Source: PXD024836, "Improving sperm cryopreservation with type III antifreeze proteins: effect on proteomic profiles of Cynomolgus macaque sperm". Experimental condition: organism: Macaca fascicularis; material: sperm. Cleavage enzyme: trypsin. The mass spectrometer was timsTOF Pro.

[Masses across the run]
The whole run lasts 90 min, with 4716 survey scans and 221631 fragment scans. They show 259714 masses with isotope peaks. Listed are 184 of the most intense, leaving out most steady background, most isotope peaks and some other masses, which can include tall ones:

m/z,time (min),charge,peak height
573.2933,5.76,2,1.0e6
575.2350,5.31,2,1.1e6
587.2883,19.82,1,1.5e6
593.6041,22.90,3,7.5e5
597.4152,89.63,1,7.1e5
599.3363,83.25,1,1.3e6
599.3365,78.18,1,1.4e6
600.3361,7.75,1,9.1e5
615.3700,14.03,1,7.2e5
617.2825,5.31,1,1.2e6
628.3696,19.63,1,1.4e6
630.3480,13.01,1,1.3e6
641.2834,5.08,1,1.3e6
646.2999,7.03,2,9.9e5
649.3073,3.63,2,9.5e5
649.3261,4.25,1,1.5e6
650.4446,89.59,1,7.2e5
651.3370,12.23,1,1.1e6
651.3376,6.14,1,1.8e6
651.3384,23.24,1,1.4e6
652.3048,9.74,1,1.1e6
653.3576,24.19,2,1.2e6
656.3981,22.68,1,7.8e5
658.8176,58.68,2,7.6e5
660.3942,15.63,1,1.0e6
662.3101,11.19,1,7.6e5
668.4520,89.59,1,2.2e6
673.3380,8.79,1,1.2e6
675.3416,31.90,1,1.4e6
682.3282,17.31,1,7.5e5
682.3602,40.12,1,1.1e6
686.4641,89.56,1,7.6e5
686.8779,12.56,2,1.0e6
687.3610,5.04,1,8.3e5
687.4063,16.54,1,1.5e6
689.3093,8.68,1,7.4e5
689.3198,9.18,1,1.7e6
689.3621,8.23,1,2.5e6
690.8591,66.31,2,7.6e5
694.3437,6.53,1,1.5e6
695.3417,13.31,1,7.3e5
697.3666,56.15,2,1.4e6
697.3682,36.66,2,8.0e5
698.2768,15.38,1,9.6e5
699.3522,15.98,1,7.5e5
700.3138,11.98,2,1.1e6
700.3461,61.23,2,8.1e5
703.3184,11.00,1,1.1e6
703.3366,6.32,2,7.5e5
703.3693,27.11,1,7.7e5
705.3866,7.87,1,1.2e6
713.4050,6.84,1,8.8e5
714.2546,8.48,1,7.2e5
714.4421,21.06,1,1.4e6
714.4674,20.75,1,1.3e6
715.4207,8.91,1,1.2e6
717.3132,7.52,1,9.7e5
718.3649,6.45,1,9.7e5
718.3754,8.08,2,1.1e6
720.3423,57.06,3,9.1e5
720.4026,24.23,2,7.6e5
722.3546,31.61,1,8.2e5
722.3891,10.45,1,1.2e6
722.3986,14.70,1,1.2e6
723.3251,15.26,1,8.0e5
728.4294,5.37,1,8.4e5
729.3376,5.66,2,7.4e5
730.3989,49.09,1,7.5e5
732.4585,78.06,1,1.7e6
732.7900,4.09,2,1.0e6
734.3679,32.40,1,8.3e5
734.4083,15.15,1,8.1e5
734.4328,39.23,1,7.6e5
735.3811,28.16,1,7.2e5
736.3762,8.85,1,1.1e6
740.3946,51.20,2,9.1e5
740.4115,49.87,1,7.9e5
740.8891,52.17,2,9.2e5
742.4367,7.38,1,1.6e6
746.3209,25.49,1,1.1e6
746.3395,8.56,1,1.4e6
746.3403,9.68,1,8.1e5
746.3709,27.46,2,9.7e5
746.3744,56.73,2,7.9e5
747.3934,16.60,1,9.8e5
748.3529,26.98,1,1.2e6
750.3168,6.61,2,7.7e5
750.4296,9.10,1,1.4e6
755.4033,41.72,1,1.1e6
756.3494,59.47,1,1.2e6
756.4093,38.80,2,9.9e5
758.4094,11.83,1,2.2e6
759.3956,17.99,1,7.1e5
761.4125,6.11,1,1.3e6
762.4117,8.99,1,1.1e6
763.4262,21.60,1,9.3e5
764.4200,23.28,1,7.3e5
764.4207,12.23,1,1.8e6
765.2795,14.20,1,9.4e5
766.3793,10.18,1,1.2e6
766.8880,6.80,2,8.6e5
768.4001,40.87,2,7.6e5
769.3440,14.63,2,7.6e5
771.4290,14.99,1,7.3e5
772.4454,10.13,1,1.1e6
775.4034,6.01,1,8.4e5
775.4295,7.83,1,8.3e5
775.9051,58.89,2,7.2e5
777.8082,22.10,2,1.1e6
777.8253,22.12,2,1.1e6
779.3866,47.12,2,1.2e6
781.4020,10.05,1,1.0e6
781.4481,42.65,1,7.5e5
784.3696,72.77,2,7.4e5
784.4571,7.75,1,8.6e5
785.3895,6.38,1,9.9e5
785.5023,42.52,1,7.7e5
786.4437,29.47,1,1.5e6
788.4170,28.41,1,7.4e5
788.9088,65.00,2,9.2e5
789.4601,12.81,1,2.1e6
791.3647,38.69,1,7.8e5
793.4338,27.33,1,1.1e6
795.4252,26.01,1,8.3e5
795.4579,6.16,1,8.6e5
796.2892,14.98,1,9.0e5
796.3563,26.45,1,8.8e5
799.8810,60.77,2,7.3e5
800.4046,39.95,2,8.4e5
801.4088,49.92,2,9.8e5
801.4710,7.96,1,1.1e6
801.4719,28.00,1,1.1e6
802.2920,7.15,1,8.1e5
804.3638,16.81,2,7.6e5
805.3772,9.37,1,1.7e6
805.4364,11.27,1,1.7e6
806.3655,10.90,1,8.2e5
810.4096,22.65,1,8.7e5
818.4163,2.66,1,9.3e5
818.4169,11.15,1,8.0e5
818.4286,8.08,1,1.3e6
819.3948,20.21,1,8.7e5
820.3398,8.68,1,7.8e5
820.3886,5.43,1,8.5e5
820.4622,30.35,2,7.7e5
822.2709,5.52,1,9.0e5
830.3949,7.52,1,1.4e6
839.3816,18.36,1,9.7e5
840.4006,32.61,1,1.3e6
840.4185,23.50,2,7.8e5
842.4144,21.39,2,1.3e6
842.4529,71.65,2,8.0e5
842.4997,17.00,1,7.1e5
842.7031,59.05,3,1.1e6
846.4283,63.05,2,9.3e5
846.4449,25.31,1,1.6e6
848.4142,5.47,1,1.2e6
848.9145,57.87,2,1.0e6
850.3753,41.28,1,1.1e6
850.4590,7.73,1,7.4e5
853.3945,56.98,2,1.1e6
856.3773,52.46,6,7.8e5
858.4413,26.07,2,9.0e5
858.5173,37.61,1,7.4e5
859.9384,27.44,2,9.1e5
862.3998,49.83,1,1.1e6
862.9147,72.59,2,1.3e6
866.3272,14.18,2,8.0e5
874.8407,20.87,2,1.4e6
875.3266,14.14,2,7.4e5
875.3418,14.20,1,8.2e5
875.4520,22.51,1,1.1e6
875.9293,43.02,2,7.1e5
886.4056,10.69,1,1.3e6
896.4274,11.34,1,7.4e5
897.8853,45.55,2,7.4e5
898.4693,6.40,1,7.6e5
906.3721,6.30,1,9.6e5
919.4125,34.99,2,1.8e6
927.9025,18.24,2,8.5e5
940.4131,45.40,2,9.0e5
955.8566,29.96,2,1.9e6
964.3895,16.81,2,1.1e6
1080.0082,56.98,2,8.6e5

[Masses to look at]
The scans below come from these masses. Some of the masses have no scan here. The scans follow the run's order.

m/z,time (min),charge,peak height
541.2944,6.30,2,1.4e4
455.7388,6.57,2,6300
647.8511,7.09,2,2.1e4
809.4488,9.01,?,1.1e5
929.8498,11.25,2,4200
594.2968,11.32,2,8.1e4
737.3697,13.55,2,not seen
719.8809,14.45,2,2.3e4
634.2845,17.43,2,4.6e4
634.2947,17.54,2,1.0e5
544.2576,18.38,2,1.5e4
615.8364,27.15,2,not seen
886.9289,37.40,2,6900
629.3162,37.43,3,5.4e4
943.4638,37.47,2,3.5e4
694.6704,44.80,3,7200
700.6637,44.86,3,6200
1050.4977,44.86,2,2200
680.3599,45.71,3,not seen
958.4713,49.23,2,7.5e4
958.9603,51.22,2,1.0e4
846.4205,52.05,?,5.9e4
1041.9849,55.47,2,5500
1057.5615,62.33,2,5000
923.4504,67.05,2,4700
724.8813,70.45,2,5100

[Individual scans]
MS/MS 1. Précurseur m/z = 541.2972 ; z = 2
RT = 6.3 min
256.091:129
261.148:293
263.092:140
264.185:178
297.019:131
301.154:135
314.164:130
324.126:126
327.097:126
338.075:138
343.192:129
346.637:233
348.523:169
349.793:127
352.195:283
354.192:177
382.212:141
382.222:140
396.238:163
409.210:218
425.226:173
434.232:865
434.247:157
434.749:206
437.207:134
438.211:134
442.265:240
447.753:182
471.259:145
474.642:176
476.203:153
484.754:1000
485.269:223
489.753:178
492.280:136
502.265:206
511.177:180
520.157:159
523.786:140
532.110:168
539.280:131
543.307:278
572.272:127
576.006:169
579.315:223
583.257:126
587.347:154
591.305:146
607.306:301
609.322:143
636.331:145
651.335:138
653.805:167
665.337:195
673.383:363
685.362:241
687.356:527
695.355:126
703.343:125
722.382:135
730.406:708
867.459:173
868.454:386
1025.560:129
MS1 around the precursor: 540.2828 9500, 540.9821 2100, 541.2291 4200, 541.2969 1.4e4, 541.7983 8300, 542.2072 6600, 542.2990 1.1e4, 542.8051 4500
Identified fragments:
343.192  y4-NH3+
352.195  b3+
409.210  b4+
425.226  y9-H2O++
434.232  y9++
437.207  internal HGIE
484.754  y10++
651.335  b6+
673.383  y7+
722.382  b7+
730.406  y8+
867.459  y9+
Assignment: ITHGIEAVGGK
ID confidence: firm, 99%

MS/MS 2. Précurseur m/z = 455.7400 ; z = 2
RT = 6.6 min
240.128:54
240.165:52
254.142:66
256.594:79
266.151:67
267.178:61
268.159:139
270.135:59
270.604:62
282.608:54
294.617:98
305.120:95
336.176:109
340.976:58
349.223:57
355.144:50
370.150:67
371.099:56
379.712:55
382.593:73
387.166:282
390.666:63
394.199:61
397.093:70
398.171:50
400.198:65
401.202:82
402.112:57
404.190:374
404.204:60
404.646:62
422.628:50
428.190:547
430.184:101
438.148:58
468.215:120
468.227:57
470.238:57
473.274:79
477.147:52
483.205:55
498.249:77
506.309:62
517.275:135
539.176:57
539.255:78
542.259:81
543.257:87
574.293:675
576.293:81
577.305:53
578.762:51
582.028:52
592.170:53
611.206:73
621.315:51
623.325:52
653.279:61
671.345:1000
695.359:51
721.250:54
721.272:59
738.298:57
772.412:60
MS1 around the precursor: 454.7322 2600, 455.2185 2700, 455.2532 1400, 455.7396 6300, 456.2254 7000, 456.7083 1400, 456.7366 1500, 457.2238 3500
Identified fragments:
240.128  b2+
336.176  y6++
387.166  y3-NH3+
394.199  b4+
404.190  y3+
428.190  internal PGLC[+57.0215]
517.275  y4+
574.293  y5+
671.345  y6+
Assignment: [-17.0265]-QKPGLC[+57.0215]PK
ID confidence: good, 90%

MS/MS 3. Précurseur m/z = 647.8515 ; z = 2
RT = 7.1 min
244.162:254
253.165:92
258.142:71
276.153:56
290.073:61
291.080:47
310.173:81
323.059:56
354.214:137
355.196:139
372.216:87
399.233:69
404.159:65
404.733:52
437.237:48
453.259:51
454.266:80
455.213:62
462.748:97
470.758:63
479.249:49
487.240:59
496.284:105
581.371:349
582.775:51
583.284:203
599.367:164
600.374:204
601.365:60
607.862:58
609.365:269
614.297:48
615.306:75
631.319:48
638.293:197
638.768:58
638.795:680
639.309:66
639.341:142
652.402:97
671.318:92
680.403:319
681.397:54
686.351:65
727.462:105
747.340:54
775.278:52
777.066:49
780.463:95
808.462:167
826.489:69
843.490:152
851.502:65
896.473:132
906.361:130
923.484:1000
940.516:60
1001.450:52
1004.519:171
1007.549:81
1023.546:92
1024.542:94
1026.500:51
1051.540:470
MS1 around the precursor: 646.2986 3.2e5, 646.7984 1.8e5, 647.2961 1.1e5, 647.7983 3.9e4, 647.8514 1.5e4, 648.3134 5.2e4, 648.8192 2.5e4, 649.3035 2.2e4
Identified fragments:
244.162  y2+
253.165  b2-NH3+
355.196  y3-NH3+
372.216  y3+
399.233  b3+
404.733  b7++
487.240  y4+
496.284  b4+
581.371  a5+
609.365  b5+
615.306  y5+
639.341  precursor-NH3++
680.403  b6+
780.463  a7+
808.462  b7+
896.473  y8+
923.484  b8+
1023.546  a9+
1024.542  a9+ iso1
1051.540  b9+
Assignment: LREPIAQDQPK
ID confidence: firm, 99%

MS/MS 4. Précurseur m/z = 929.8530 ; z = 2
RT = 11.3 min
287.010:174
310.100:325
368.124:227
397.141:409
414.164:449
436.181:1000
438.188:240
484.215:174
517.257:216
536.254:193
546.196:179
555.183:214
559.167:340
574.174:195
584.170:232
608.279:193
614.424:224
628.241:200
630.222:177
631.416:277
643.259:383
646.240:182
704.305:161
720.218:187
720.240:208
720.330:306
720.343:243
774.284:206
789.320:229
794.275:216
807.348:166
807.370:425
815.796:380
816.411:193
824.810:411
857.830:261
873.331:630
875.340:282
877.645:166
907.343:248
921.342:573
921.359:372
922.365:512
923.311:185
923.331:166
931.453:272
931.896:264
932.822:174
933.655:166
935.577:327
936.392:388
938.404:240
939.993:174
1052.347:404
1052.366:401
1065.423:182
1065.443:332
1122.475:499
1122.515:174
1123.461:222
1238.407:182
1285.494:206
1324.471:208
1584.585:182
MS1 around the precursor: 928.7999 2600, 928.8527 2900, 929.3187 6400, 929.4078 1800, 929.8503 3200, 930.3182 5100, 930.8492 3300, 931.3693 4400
Identified fragments:
397.141  b4-NH3+
414.164  b4+
436.181  y3+
643.259  y11++
720.240  b6-NH3+
720.330  y6+
794.275  b7+
807.370  y7+
921.359  precursor-NH3++
923.311  b8+
936.392  y8+
1052.366  b9+
1065.443  y9+
1122.475  y10+
1324.471  b12+
Assignment: N[+0.9840]PSNC[+57.0215]YGEESNAVC[+57.0215]EK
ID confidence: fair, 65%
Alternative assignments: NPSN[+0.9840]C[+57.0215]YGEESNAVC[+57.0215]EK (speculative, 35%)
The peaks do not settle the modification site.

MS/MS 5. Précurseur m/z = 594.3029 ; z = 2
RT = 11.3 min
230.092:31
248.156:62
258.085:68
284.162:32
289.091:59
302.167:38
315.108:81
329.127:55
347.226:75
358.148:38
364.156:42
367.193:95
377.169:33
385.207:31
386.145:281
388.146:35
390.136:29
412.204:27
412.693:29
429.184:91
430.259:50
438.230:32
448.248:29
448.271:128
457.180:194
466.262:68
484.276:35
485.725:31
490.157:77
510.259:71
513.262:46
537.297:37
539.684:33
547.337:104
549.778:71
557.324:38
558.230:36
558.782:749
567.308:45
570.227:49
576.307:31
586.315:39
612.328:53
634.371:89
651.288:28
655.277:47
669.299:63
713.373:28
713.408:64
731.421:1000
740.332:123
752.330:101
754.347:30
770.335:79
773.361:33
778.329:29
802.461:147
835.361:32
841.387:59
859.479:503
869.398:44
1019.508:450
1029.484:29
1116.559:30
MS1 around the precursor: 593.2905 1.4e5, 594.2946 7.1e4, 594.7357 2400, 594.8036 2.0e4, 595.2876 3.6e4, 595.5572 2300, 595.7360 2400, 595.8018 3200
Identified fragments:
248.156  y2+
289.091  internal C[+57.0215]GA
302.167  internal TVT
315.108  internal PC[+57.0215]G
329.127  b3+
347.226  y3+
358.148  a4+
385.207  internal PSVT
386.145  b4+
429.184  a5+
430.259  y4-H2O+
448.271  y4+
457.180  b5+
510.259  y10++
547.337  y5+
549.778  y11-H2O++
558.782  y11++
570.227  internal PC[+57.0215]GAPS
634.371  y6+
713.408  y7-H2O+
731.421  y7+
740.332  b8+
802.461  y8+
841.387  b9+
859.479  y9+
1019.508  y10+
1116.559  y11+
Assignment: APC[+57.0215]GAPSVTVTK
ID confidence: firm, 99%

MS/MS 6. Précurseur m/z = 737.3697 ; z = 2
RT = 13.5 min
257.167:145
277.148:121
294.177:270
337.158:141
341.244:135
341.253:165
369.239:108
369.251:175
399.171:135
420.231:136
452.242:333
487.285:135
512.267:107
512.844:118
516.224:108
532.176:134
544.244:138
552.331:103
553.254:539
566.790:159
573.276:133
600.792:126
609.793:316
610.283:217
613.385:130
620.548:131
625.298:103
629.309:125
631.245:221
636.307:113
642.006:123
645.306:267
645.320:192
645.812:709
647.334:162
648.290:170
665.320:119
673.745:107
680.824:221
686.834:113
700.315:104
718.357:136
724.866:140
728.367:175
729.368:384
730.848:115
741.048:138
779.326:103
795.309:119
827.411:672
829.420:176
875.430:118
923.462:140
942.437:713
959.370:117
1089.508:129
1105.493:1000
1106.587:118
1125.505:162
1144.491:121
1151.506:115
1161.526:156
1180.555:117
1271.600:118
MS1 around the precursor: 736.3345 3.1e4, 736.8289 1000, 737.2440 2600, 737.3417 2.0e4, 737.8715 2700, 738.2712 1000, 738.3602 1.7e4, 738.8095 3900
Identified fragments:
277.148  y2-NH3+
294.177  y2+
341.253  a4+
369.251  b4+
452.242  y4+
544.244  y9-H2O++
553.254  y9++
600.792  y10-H2O++
609.793  y10++
636.307  y11-H2O++
645.320  y11++
647.334  b6+
680.824  y12++
728.367  precursor-H2O++
827.411  y7+
942.437  y8+
1105.493  y9+
1180.555  b11+
1271.600  y11-H2O+
Assignment: LAALYN[+0.9840]HHTGTFK
ID confidence: firm, 99%

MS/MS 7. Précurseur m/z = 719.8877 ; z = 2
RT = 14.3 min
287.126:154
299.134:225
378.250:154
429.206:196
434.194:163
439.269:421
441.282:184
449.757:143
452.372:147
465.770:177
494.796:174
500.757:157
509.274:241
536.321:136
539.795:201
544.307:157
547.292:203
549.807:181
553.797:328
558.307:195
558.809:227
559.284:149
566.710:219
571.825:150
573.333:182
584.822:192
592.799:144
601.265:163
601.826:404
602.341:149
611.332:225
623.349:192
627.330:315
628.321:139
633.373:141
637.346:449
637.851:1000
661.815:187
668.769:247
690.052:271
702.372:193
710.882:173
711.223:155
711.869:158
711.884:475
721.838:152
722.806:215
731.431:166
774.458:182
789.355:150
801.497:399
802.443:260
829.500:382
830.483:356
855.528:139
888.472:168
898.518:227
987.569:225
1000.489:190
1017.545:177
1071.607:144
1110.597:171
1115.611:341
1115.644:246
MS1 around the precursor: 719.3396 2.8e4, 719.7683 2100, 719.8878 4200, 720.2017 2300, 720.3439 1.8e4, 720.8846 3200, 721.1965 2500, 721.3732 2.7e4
Identified fragments:
434.194  y4-H2O+
439.269  b4+
449.757  b9-H2O++
536.321  b5+
549.807  b11-NH3++
558.307  b11++
558.809  b11++ iso1
601.826  b12++
627.330  y12++
633.373  b6+
637.346  b13++
710.882  precursor-H2O++
789.355  y8-NH3+
801.497  a8+
829.500  b8+
898.518  b9-H2O+
987.569  b10+
1000.489  y10+
1115.644  b11+
Assignment: GKPRPPPVSAQSAF
ID confidence: firm, 99%

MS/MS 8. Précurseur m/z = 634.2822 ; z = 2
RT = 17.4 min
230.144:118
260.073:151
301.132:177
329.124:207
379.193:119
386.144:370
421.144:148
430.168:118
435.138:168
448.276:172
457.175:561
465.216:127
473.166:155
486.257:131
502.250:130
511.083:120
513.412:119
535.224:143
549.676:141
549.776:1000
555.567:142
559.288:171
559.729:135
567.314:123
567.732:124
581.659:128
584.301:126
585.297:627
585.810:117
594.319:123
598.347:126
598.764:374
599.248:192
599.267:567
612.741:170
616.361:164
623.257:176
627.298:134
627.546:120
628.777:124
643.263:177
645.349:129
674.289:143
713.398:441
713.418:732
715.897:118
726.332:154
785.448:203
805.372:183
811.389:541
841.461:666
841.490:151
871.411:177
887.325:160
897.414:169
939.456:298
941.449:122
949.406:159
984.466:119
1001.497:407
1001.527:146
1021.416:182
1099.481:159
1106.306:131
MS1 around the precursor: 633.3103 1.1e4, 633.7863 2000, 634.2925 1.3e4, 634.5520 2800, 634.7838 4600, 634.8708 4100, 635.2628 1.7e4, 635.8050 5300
Relative to scan 5, the neutral mass is about 79.96 Da heavier. Recurring here: that scan's b3+, b4+, b5+ and y4+. Shifted by that mass, divided by the ion's charge: scan 5's y7+ to 811.389, y9+ to 939.456, y10+ to 1099.481, y11++ to 598.764.
Identified fragments:
230.144  y2-H2O+
301.132  a3+
329.124  b3+
386.144  b4+
448.276  y4+
457.175  b5+
549.776  y11-H3PO4++
585.297  precursor-H3PO4++
598.764  y11++
616.361  y6-H3PO4+
623.257  b7-H3PO4+
713.418  y7-H3PO4+
811.389  y7+
841.490  y9-H3PO4+
939.456  y9+
1001.497  y10-H3PO4+
1099.481  y10+
Assignment: APC[+57.0215]GAPS[+79.9663]VTVTK
ID confidence: good, 90%
Alternative assignments: APC[+57.0215]GAPSVTVT[+79.9663]K (speculative, 5%)
The peaks do not settle the modification site.

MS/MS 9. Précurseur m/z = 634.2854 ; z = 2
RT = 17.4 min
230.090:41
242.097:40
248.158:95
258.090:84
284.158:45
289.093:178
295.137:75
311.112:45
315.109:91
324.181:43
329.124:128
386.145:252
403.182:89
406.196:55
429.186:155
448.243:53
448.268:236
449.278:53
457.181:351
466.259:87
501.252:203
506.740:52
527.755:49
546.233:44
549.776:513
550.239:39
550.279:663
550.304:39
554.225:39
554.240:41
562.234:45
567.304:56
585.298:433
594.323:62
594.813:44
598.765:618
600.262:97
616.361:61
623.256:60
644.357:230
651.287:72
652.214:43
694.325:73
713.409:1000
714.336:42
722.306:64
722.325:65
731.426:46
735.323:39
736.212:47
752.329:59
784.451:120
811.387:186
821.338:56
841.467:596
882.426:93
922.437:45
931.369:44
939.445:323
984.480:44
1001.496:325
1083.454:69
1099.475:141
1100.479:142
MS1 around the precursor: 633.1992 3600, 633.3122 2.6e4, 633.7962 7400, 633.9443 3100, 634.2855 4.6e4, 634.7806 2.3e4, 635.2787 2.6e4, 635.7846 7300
The same precursor as scan 8 and at about the same time. The peaks in common include that scan's b3+, b4+, b5+, y4+, y7+, y9+, y10+ and y11++.
Identified fragments:
248.158  y2+
258.090  internal PC[+57.0215]
289.093  internal C[+57.0215]GA
311.112  b3-H2O+
315.109  internal PC[+57.0215]G
329.124  b3+
386.145  b4+
406.196  y7++
429.186  a5+
448.268  y4+
457.181  b5+
501.252  y10-H3PO4++
549.776  y11-H3PO4++
550.239  y10++
550.279  y11-H3PO4++ iso1
554.240  b6+
585.298  precursor-H3PO4++
598.765  y11++
616.361  y6-H3PO4+
623.256  b7-H3PO4+
713.409  y7-H3PO4+
714.336  y6+
722.325  b8-H3PO4+
784.451  y8-H3PO4+
811.387  y7+
841.467  y9-H3PO4+
882.426  y8+
922.437  b10-H3PO4+
939.445  y9+
1001.496  y10-H3PO4+
1099.475  y10+
1100.479  y10+ iso1
Assignment: APC[+57.0215]GAPS[+79.9663]VTVTK
ID confidence: firm, 98%

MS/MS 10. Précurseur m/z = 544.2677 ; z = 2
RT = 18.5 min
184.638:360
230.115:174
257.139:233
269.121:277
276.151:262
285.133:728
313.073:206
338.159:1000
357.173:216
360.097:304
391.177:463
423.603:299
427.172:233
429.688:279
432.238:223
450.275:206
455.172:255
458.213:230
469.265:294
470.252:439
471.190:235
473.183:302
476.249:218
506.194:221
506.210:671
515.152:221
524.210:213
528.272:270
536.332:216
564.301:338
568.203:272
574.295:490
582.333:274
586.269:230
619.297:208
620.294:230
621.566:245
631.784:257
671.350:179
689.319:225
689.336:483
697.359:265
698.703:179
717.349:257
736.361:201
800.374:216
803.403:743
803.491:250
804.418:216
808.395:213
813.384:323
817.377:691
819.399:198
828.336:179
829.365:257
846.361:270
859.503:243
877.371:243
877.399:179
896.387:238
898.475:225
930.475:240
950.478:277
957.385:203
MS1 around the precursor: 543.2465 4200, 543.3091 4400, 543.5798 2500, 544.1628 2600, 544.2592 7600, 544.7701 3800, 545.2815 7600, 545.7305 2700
Identified fragments:
257.139  a2+
276.151  y2+
285.133  b2+
338.159  b3-H2O+
391.177  y3+
469.265  b4+
473.183  internal IDDE
506.210  y4+
582.333  b5+
619.297  y5+
697.359  b6+
803.403  y7+
950.478  y8+
Assignment: HFALIDDEK
ID confidence: firm, 99%

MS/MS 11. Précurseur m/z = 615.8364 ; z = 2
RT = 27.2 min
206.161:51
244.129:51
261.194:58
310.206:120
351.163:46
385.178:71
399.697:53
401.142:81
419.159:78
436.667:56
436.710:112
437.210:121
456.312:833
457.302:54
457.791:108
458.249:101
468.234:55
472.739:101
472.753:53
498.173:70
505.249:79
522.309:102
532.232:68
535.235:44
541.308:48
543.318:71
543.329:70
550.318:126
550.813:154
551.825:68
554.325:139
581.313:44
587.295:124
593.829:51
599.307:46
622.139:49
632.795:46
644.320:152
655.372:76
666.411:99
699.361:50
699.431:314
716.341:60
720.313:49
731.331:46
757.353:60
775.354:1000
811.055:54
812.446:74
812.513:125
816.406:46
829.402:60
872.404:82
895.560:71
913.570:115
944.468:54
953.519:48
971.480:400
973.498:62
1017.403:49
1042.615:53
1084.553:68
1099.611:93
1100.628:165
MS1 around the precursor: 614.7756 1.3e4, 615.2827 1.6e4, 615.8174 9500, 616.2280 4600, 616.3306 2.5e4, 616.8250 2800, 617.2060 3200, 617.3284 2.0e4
Identified fragments:
244.129  internal KD
401.142  b4-H2O+
419.159  b4+
436.710  b8++
437.210  b8++ iso1
456.312  y4+
532.232  b5+
541.308  y10-H2O++
550.318  y10++
554.325  y5-NH3+
699.431  y6+
757.353  b7-H2O+
775.354  b7+
812.513  y7+
872.404  b8+
895.560  y8-H2O+
913.570  y8+
971.480  b9+
1042.615  y9+
1084.553  b10+
1099.611  y10+
Assignment: MGETLKDPVIK
ID confidence: firm, 99%

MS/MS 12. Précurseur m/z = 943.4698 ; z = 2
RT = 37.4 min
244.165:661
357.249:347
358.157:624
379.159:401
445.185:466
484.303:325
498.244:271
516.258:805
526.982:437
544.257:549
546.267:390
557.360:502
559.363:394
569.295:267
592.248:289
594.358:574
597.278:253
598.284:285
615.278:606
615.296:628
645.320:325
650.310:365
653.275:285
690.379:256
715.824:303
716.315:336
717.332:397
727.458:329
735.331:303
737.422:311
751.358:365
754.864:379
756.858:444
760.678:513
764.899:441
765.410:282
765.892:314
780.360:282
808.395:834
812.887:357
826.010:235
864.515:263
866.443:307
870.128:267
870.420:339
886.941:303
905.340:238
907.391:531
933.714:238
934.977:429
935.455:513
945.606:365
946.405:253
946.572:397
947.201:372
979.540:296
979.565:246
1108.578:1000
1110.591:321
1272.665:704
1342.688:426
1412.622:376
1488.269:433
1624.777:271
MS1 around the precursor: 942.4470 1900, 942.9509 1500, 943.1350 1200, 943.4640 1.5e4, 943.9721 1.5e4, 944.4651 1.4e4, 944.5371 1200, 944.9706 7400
Identified fragments:
244.165  y2+
357.249  y3+
358.157  b3+
445.185  b4+
516.258  a5+
544.257  b5+
557.360  y5+
597.278  b6-H2O+
615.296  b6+
715.824  b13++
727.458  y7+
764.899  y14++
812.887  b15-H2O++
864.515  y8+
870.420  b16++
886.941  y16++
907.391  b8+
934.977  precursor-NH3++
979.565  y9+
1108.578  y10+
1342.688  y12+
1412.622  b13-H2O+
1624.777  b15-H2O+
Assignment: LEDSVAYEDHGITVLPK
ID confidence: firm, 99%

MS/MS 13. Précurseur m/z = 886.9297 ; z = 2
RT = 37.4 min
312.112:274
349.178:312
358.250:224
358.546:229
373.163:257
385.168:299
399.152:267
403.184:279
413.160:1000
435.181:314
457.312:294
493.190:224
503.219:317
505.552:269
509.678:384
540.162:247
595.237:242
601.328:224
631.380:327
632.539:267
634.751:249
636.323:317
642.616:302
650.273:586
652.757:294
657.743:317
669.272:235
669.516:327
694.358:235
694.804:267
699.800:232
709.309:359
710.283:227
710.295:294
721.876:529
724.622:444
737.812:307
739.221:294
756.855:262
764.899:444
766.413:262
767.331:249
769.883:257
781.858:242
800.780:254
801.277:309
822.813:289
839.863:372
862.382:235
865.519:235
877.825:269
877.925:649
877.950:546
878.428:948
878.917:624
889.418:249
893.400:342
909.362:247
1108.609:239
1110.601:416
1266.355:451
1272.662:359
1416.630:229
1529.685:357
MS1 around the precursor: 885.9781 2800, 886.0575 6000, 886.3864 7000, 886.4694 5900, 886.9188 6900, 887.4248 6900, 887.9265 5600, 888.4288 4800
Identified fragments:
413.160  b7++
650.273  b11-H2O++
699.800  b12-H2O++
877.925  precursor-H2O++
878.428  precursor-NH3++
1416.630  b12+
1529.685  b13+
Assignment: DDPHSLC[+57.0215]YDITVIPK
ID confidence: tentative, 60%
Alternative assignments: none of these (tentative, 40%)

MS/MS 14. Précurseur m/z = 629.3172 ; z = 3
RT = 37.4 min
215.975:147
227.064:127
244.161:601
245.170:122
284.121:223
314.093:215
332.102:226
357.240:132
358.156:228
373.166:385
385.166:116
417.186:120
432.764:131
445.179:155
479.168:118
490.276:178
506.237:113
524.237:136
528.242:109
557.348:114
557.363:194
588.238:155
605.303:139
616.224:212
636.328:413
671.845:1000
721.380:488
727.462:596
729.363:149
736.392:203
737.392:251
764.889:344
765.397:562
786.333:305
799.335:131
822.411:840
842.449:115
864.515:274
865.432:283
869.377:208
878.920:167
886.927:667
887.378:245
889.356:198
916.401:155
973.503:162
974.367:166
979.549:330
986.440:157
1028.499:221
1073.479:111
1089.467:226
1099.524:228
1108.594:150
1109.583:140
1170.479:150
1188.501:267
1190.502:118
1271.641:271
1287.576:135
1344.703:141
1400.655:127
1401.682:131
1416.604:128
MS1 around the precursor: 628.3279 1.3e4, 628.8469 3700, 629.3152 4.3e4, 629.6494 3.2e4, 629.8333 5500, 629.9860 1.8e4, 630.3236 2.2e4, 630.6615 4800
Same neutral mass as scan 12, in a different charge state and at about the same time. The peaks in common include scan 12's y3+, y5+, y7+, y8+, y9+, y10+, y14++ and y16++.
Identified fragments:
244.161  y2+
314.093  internal EDS-H2O
332.102  internal EDS
357.240  y3+
358.156  b3+
373.166  internal DSVA
432.764  y8++
445.179  b4+
479.168  internal AYED
490.276  y9++
557.363  y5+
636.328  y11++
671.845  y12++
721.380  y13++
727.462  y7+
764.889  y14++
765.397  y14++ iso1
822.411  y15++
864.515  y8+
886.927  y16++
979.549  y9+
1108.594  y10+
1271.641  y11+
Assignment: LEDSVAYEDHGITVLPK
ID confidence: firm, 99%

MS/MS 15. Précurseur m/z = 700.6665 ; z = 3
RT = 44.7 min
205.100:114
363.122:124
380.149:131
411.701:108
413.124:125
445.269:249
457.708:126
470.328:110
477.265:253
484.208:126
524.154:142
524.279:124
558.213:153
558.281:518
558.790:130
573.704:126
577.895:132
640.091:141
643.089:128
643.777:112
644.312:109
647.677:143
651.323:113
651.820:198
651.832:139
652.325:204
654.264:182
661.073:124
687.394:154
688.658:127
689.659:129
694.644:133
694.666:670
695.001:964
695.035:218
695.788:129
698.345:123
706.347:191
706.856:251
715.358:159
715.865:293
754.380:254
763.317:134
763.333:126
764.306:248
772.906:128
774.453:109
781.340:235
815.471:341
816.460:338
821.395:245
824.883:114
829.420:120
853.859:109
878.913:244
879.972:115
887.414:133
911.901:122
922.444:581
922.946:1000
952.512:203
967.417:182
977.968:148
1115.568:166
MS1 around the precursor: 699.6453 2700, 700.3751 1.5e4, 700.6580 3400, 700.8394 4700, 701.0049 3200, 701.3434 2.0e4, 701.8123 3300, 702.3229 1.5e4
Identified fragments:
445.269  y4+
558.213  b5+
558.281  y9++
651.323  y10++
654.264  b6-NH3+
687.394  y6+
694.666  precursor-H2O+++
695.001  precursor-NH3+++
706.347  y11-H2O++
706.856  y11-NH3++
715.358  y11++
763.317  b12-NH3++
781.340  b7-H2O+
815.471  y7+
829.420  y13++
911.901  b15-H2O++
922.444  y15++
922.946  y15++ iso1
952.512  y8+
967.417  b8-H2O+
977.968  y16-NH3++
1115.568  y9+
Assignment: QQADDLQWYHQELGQLK
ID confidence: firm, 99%

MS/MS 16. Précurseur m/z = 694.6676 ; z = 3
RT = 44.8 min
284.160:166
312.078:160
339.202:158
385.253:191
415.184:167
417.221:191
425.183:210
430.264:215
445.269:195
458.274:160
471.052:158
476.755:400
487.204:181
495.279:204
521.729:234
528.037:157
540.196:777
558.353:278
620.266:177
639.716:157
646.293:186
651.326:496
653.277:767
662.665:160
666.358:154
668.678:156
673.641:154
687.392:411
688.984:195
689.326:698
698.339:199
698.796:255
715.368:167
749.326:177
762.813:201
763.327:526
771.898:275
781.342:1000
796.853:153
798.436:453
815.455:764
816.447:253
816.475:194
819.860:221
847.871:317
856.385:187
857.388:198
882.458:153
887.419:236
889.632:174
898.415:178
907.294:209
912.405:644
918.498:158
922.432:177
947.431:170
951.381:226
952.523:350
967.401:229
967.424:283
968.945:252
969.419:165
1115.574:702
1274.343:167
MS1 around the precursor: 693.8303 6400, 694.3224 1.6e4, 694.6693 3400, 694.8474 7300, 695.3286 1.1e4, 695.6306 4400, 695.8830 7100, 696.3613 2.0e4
Identified fragments:
425.183  b4+
445.269  y4+
476.755  y8++
487.204  internal WYH
540.196  b5+
558.353  y5+
651.326  y10++
653.277  b6+
687.392  y6+
688.984  precursor-NH3+++
715.368  y11++
762.813  b12++
763.327  b7-H2O+
771.898  y12++
781.342  b7+
798.436  y7-NH3+
815.455  y7+
847.871  b14++
952.523  y8+
967.424  b8+
968.945  y16-NH3++
1115.574  y9+
Assignment: QQAD[-18.0106]DLQWYHQELGQLK
ID confidence: tentative, 40%
Alternative assignments: QQADD[-18.0106]LQWYHQELGQLK (tentative, 40%); none of these (speculative, 20%)
The peaks do not settle the modification site.

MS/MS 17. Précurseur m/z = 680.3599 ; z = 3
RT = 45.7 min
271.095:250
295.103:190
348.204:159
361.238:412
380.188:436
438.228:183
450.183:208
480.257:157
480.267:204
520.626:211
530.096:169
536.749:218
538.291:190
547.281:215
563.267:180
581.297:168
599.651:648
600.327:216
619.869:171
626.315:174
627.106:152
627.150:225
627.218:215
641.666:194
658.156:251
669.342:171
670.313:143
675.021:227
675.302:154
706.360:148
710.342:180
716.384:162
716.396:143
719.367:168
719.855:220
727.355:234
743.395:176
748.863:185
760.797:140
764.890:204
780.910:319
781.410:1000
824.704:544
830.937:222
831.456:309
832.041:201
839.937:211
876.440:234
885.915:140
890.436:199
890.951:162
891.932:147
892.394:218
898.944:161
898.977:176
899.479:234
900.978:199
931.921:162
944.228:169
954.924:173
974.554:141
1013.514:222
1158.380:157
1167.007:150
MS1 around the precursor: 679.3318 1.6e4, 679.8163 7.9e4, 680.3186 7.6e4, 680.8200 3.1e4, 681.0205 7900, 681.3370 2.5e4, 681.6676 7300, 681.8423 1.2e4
Identified fragments:
361.238  y3+
380.188  b3+
599.651  y15+++
716.396  y12++
780.910  y13++
839.937  b14++
890.436  b15++
898.977  y15++
899.479  y15++ iso1
974.554  b8+
Assignment: LEHVEPLRPYESLDTLK
ID confidence: tentative, 50%
Alternative assignments: none of these (tentative, 50%)

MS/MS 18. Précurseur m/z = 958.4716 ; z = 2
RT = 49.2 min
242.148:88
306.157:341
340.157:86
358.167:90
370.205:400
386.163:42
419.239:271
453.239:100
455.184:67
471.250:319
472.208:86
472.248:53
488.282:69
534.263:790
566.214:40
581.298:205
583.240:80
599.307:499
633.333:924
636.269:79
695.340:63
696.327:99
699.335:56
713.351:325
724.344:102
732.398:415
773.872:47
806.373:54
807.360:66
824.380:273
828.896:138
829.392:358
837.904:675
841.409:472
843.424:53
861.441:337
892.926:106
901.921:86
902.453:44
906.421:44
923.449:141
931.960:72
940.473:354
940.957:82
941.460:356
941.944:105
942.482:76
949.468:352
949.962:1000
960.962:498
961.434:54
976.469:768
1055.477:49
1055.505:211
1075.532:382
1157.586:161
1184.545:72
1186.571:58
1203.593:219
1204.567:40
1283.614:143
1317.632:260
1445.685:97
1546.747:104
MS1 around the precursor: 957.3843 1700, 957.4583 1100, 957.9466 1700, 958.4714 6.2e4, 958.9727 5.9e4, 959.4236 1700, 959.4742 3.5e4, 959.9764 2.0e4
Identified fragments:
242.148  b2+
306.157  y2+
340.157  internal QQT-H2O
358.167  internal QQT
370.205  b3+
419.239  y3+
453.239  b4-H2O+
471.250  b4+
472.208  internal QTQN
534.263  y4+
581.298  b5-H2O+
599.307  b5+
633.333  y5+
695.340  b6-H2O+
696.327  b6-NH3+
713.351  b6+
732.398  y6+
773.872  y13++
824.380  b7-NH3+
828.896  y14-H2O++
829.392  y14-NH3++
837.904  y14++
841.409  b7+
843.424  y7-H2O+
861.441  y7+
892.926  y15-H2O++
901.921  y15++
923.449  b8-NH3+
940.473  b8+
949.468  precursor-H2O++
949.962  precursor-NH3++
976.469  y8+
1055.505  b9+
1075.532  y9+
1184.545  b10+
1186.571  y10-NH3+
1203.593  y10+
1283.614  b11+
1317.632  y11+
1445.685  y12+
1546.747  y13+
Assignment: LQQTQNQVDEVVDIMR
ID confidence: firm, 99%

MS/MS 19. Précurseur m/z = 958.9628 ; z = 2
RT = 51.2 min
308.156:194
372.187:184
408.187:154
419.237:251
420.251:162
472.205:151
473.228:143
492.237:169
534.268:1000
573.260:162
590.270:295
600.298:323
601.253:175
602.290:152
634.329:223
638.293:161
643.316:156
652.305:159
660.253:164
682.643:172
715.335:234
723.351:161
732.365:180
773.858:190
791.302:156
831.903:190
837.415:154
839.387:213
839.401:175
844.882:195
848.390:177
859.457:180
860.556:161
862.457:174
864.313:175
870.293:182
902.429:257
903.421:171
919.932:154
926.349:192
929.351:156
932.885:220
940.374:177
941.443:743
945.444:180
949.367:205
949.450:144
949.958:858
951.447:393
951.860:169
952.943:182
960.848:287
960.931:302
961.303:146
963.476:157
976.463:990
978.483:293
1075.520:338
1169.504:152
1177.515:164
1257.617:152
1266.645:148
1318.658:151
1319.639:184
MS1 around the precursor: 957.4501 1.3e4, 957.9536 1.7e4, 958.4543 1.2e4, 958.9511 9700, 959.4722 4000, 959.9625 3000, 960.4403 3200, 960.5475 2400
Identified fragments:
419.237  y3+
534.268  y4+
600.298  b5+
602.290  y10++
723.351  y12++
902.429  y15++
949.958  precursor-H2O++
976.463  y8+
1075.520  y9+
Assignment: LQQ[+0.9840]TQNQVDEVVDIMR
ID confidence: speculative, 10%
Alternative assignments: LQQTQ[+0.9840]NQVDEVVDIMR (speculative, 5%); LQQTQN[+0.9840]QVDEVVDIMR (speculative, 5%); LQ[+0.9840]QTQNQVDEVVDIMR (speculative, 5%); none of these (fair, 75%)
The peaks do not settle the modification site.

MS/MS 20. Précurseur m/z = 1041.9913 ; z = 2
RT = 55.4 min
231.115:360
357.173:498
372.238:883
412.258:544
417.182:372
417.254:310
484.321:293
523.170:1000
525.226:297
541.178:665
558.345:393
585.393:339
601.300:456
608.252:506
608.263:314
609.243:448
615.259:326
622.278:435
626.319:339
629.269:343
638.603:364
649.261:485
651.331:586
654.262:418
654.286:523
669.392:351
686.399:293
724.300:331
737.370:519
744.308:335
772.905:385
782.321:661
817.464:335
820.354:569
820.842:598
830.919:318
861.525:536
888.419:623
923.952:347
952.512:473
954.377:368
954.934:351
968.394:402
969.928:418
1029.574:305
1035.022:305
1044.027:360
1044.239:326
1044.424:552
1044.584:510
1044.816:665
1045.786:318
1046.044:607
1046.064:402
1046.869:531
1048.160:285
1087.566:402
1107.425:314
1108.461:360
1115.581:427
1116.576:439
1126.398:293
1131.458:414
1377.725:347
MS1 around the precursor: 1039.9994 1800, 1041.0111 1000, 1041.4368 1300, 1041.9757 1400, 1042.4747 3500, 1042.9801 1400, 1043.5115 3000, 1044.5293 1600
Compared with scan 15, this peptide measures about 17.01 Da lighter. The peaks in common include scan 15's y8+, y9+ and y10++.
Identified fragments:
523.170  b5-H2O+
541.178  b5+
558.345  y5+
651.331  y10++
654.262  b6+
669.392  y6-H2O+
782.321  b7+
952.512  y8+
968.394  b8+
1115.581  y9+
1116.576  y9+ iso1
1131.458  b9+
Assignment: [-17.0265]-QQADDLQWYHQELGQLK
ID confidence: good, 90%

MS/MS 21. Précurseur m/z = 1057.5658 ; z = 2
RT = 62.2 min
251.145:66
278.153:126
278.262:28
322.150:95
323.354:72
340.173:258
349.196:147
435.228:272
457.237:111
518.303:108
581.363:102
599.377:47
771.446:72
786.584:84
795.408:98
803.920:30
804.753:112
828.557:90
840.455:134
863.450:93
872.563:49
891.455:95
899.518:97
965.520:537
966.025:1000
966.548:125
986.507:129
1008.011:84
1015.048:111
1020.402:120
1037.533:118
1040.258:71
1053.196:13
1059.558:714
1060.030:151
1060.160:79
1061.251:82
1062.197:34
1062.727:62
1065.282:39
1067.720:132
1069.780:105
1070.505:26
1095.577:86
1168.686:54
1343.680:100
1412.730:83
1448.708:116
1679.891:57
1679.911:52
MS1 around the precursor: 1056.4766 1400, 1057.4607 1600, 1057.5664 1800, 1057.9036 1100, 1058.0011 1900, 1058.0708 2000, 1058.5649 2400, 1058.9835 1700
Identified fragments:
322.150  b3+
435.228  b4+
581.363  y5-H2O+
599.377  y5+
771.446  y7+
840.455  y16++
863.450  b17++
899.518  y8+
965.520  y18++
966.025  y18++ iso1
1168.686  y11+
1343.680  b13+
1412.730  y13+
1679.911  y16+
Assignment: SPHLPGLEDVGIQATPLELK
ID confidence: good, 90%

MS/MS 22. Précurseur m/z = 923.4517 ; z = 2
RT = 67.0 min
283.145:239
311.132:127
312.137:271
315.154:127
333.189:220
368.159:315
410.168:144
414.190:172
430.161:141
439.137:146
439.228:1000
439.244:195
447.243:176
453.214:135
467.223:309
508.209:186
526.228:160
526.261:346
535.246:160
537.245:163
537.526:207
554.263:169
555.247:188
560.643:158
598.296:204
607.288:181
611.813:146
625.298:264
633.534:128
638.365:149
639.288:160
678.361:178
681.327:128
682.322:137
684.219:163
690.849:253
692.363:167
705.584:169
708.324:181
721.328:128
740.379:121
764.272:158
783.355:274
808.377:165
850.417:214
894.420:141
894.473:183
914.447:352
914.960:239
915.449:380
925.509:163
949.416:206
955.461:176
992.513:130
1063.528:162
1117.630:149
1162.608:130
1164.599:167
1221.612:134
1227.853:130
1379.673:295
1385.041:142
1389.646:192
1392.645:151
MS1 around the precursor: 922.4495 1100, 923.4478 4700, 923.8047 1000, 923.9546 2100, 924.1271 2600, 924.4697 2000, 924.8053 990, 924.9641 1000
Identified fragments:
283.145  a2+
311.132  b2+
333.189  y2+
368.159  b3+
439.228  a4+
467.223  b4+
526.261  a5+
554.263  b5+
607.288  b6-H2O+
625.298  b6+
682.322  b7+
783.355  b8+
914.447  precursor-H2O++
914.960  precursor-NH3++
992.513  y8+
1164.599  y10+
1221.612  y11+
1379.673  y13+
Assignment: FYGVSAGTAVENFGLWK
ID confidence: firm, 99%

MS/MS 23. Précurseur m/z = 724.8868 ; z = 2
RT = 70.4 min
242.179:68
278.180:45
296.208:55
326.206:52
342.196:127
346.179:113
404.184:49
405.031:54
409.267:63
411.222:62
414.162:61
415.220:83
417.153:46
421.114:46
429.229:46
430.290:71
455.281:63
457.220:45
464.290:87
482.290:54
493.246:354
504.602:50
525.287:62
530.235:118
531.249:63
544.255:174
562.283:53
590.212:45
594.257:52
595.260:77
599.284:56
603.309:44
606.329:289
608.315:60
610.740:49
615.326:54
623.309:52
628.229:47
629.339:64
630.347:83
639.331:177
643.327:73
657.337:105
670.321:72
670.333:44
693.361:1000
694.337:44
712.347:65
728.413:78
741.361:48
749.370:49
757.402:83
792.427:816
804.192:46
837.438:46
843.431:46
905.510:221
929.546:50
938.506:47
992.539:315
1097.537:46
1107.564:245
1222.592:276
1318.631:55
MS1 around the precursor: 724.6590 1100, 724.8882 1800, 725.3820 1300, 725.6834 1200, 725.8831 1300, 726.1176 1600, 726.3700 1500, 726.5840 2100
Identified fragments:
342.196  b3+
346.179  y3+
429.229  a4+
457.220  b4+
493.246  y4+
544.255  b5+
606.329  y5+
629.339  a6+
639.331  b6-H2O+
657.337  b6+
693.361  y6+
792.427  y7+
843.431  b8+
905.510  y8+
938.506  b9-H2O+
992.539  y9+
1107.564  y10+
1222.592  y11+
Assignment: LLDDSLVSIFGNR
ID confidence: fair, 80%
Alternative assignments: LLDDSLVSLFGNR (speculative, 20%)
The I/L forms fit the peaks equally well.

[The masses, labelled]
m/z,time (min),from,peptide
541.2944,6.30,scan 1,ITHGIEAVGGK
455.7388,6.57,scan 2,[-17.0265]-QKPGLC[+57.0215]PK
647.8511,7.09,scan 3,LREPIAQDQPK
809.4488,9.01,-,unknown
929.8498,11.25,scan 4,N[+0.9840]PSNC[+57.0215]YGEESNAVC[+57.0215]EK (site uncertain)
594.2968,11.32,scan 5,APC[+57.0215]GAPSVTVTK
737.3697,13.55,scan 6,LAALYN[+0.9840]HHTGTFK
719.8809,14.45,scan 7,GKPRPPPVSAQSAF
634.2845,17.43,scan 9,APC[+57.0215]GAPS[+79.9663]VTVTK
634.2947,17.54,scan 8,APC[+57.0215]GAPS[+79.9663]VTVTK (site uncertain)
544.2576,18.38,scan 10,HFALIDDEK
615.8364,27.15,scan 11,MGETLKDPVIK
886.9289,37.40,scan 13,DDPHSLC[+57.0215]YDITVIPK (uncertain)
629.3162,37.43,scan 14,LEDSVAYEDHGITVLPK
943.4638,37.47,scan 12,LEDSVAYEDHGITVLPK
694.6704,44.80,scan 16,QQAD[-18.0106]DLQWYHQELGQLK (site uncertain)
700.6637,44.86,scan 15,QQADDLQWYHQELGQLK
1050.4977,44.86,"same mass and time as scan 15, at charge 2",QQADDLQWYHQELGQLK
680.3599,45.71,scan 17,LEHVEPLRPYESLDTLK (only a guess)
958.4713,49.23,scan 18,LQQTQNQVDEVVDIMR
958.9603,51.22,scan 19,LQQ[+0.9840]TQNQVDEVVDIMR (only a guess)
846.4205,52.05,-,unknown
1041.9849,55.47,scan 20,[-17.0265]-QQADDLQWYHQELGQLK
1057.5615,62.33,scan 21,SPHLPGLEDVGIQATPLELK
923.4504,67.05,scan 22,FYGVSAGTAVENFGLWK
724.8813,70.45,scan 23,LLDDSLVSIFGNR (I or L uncertain)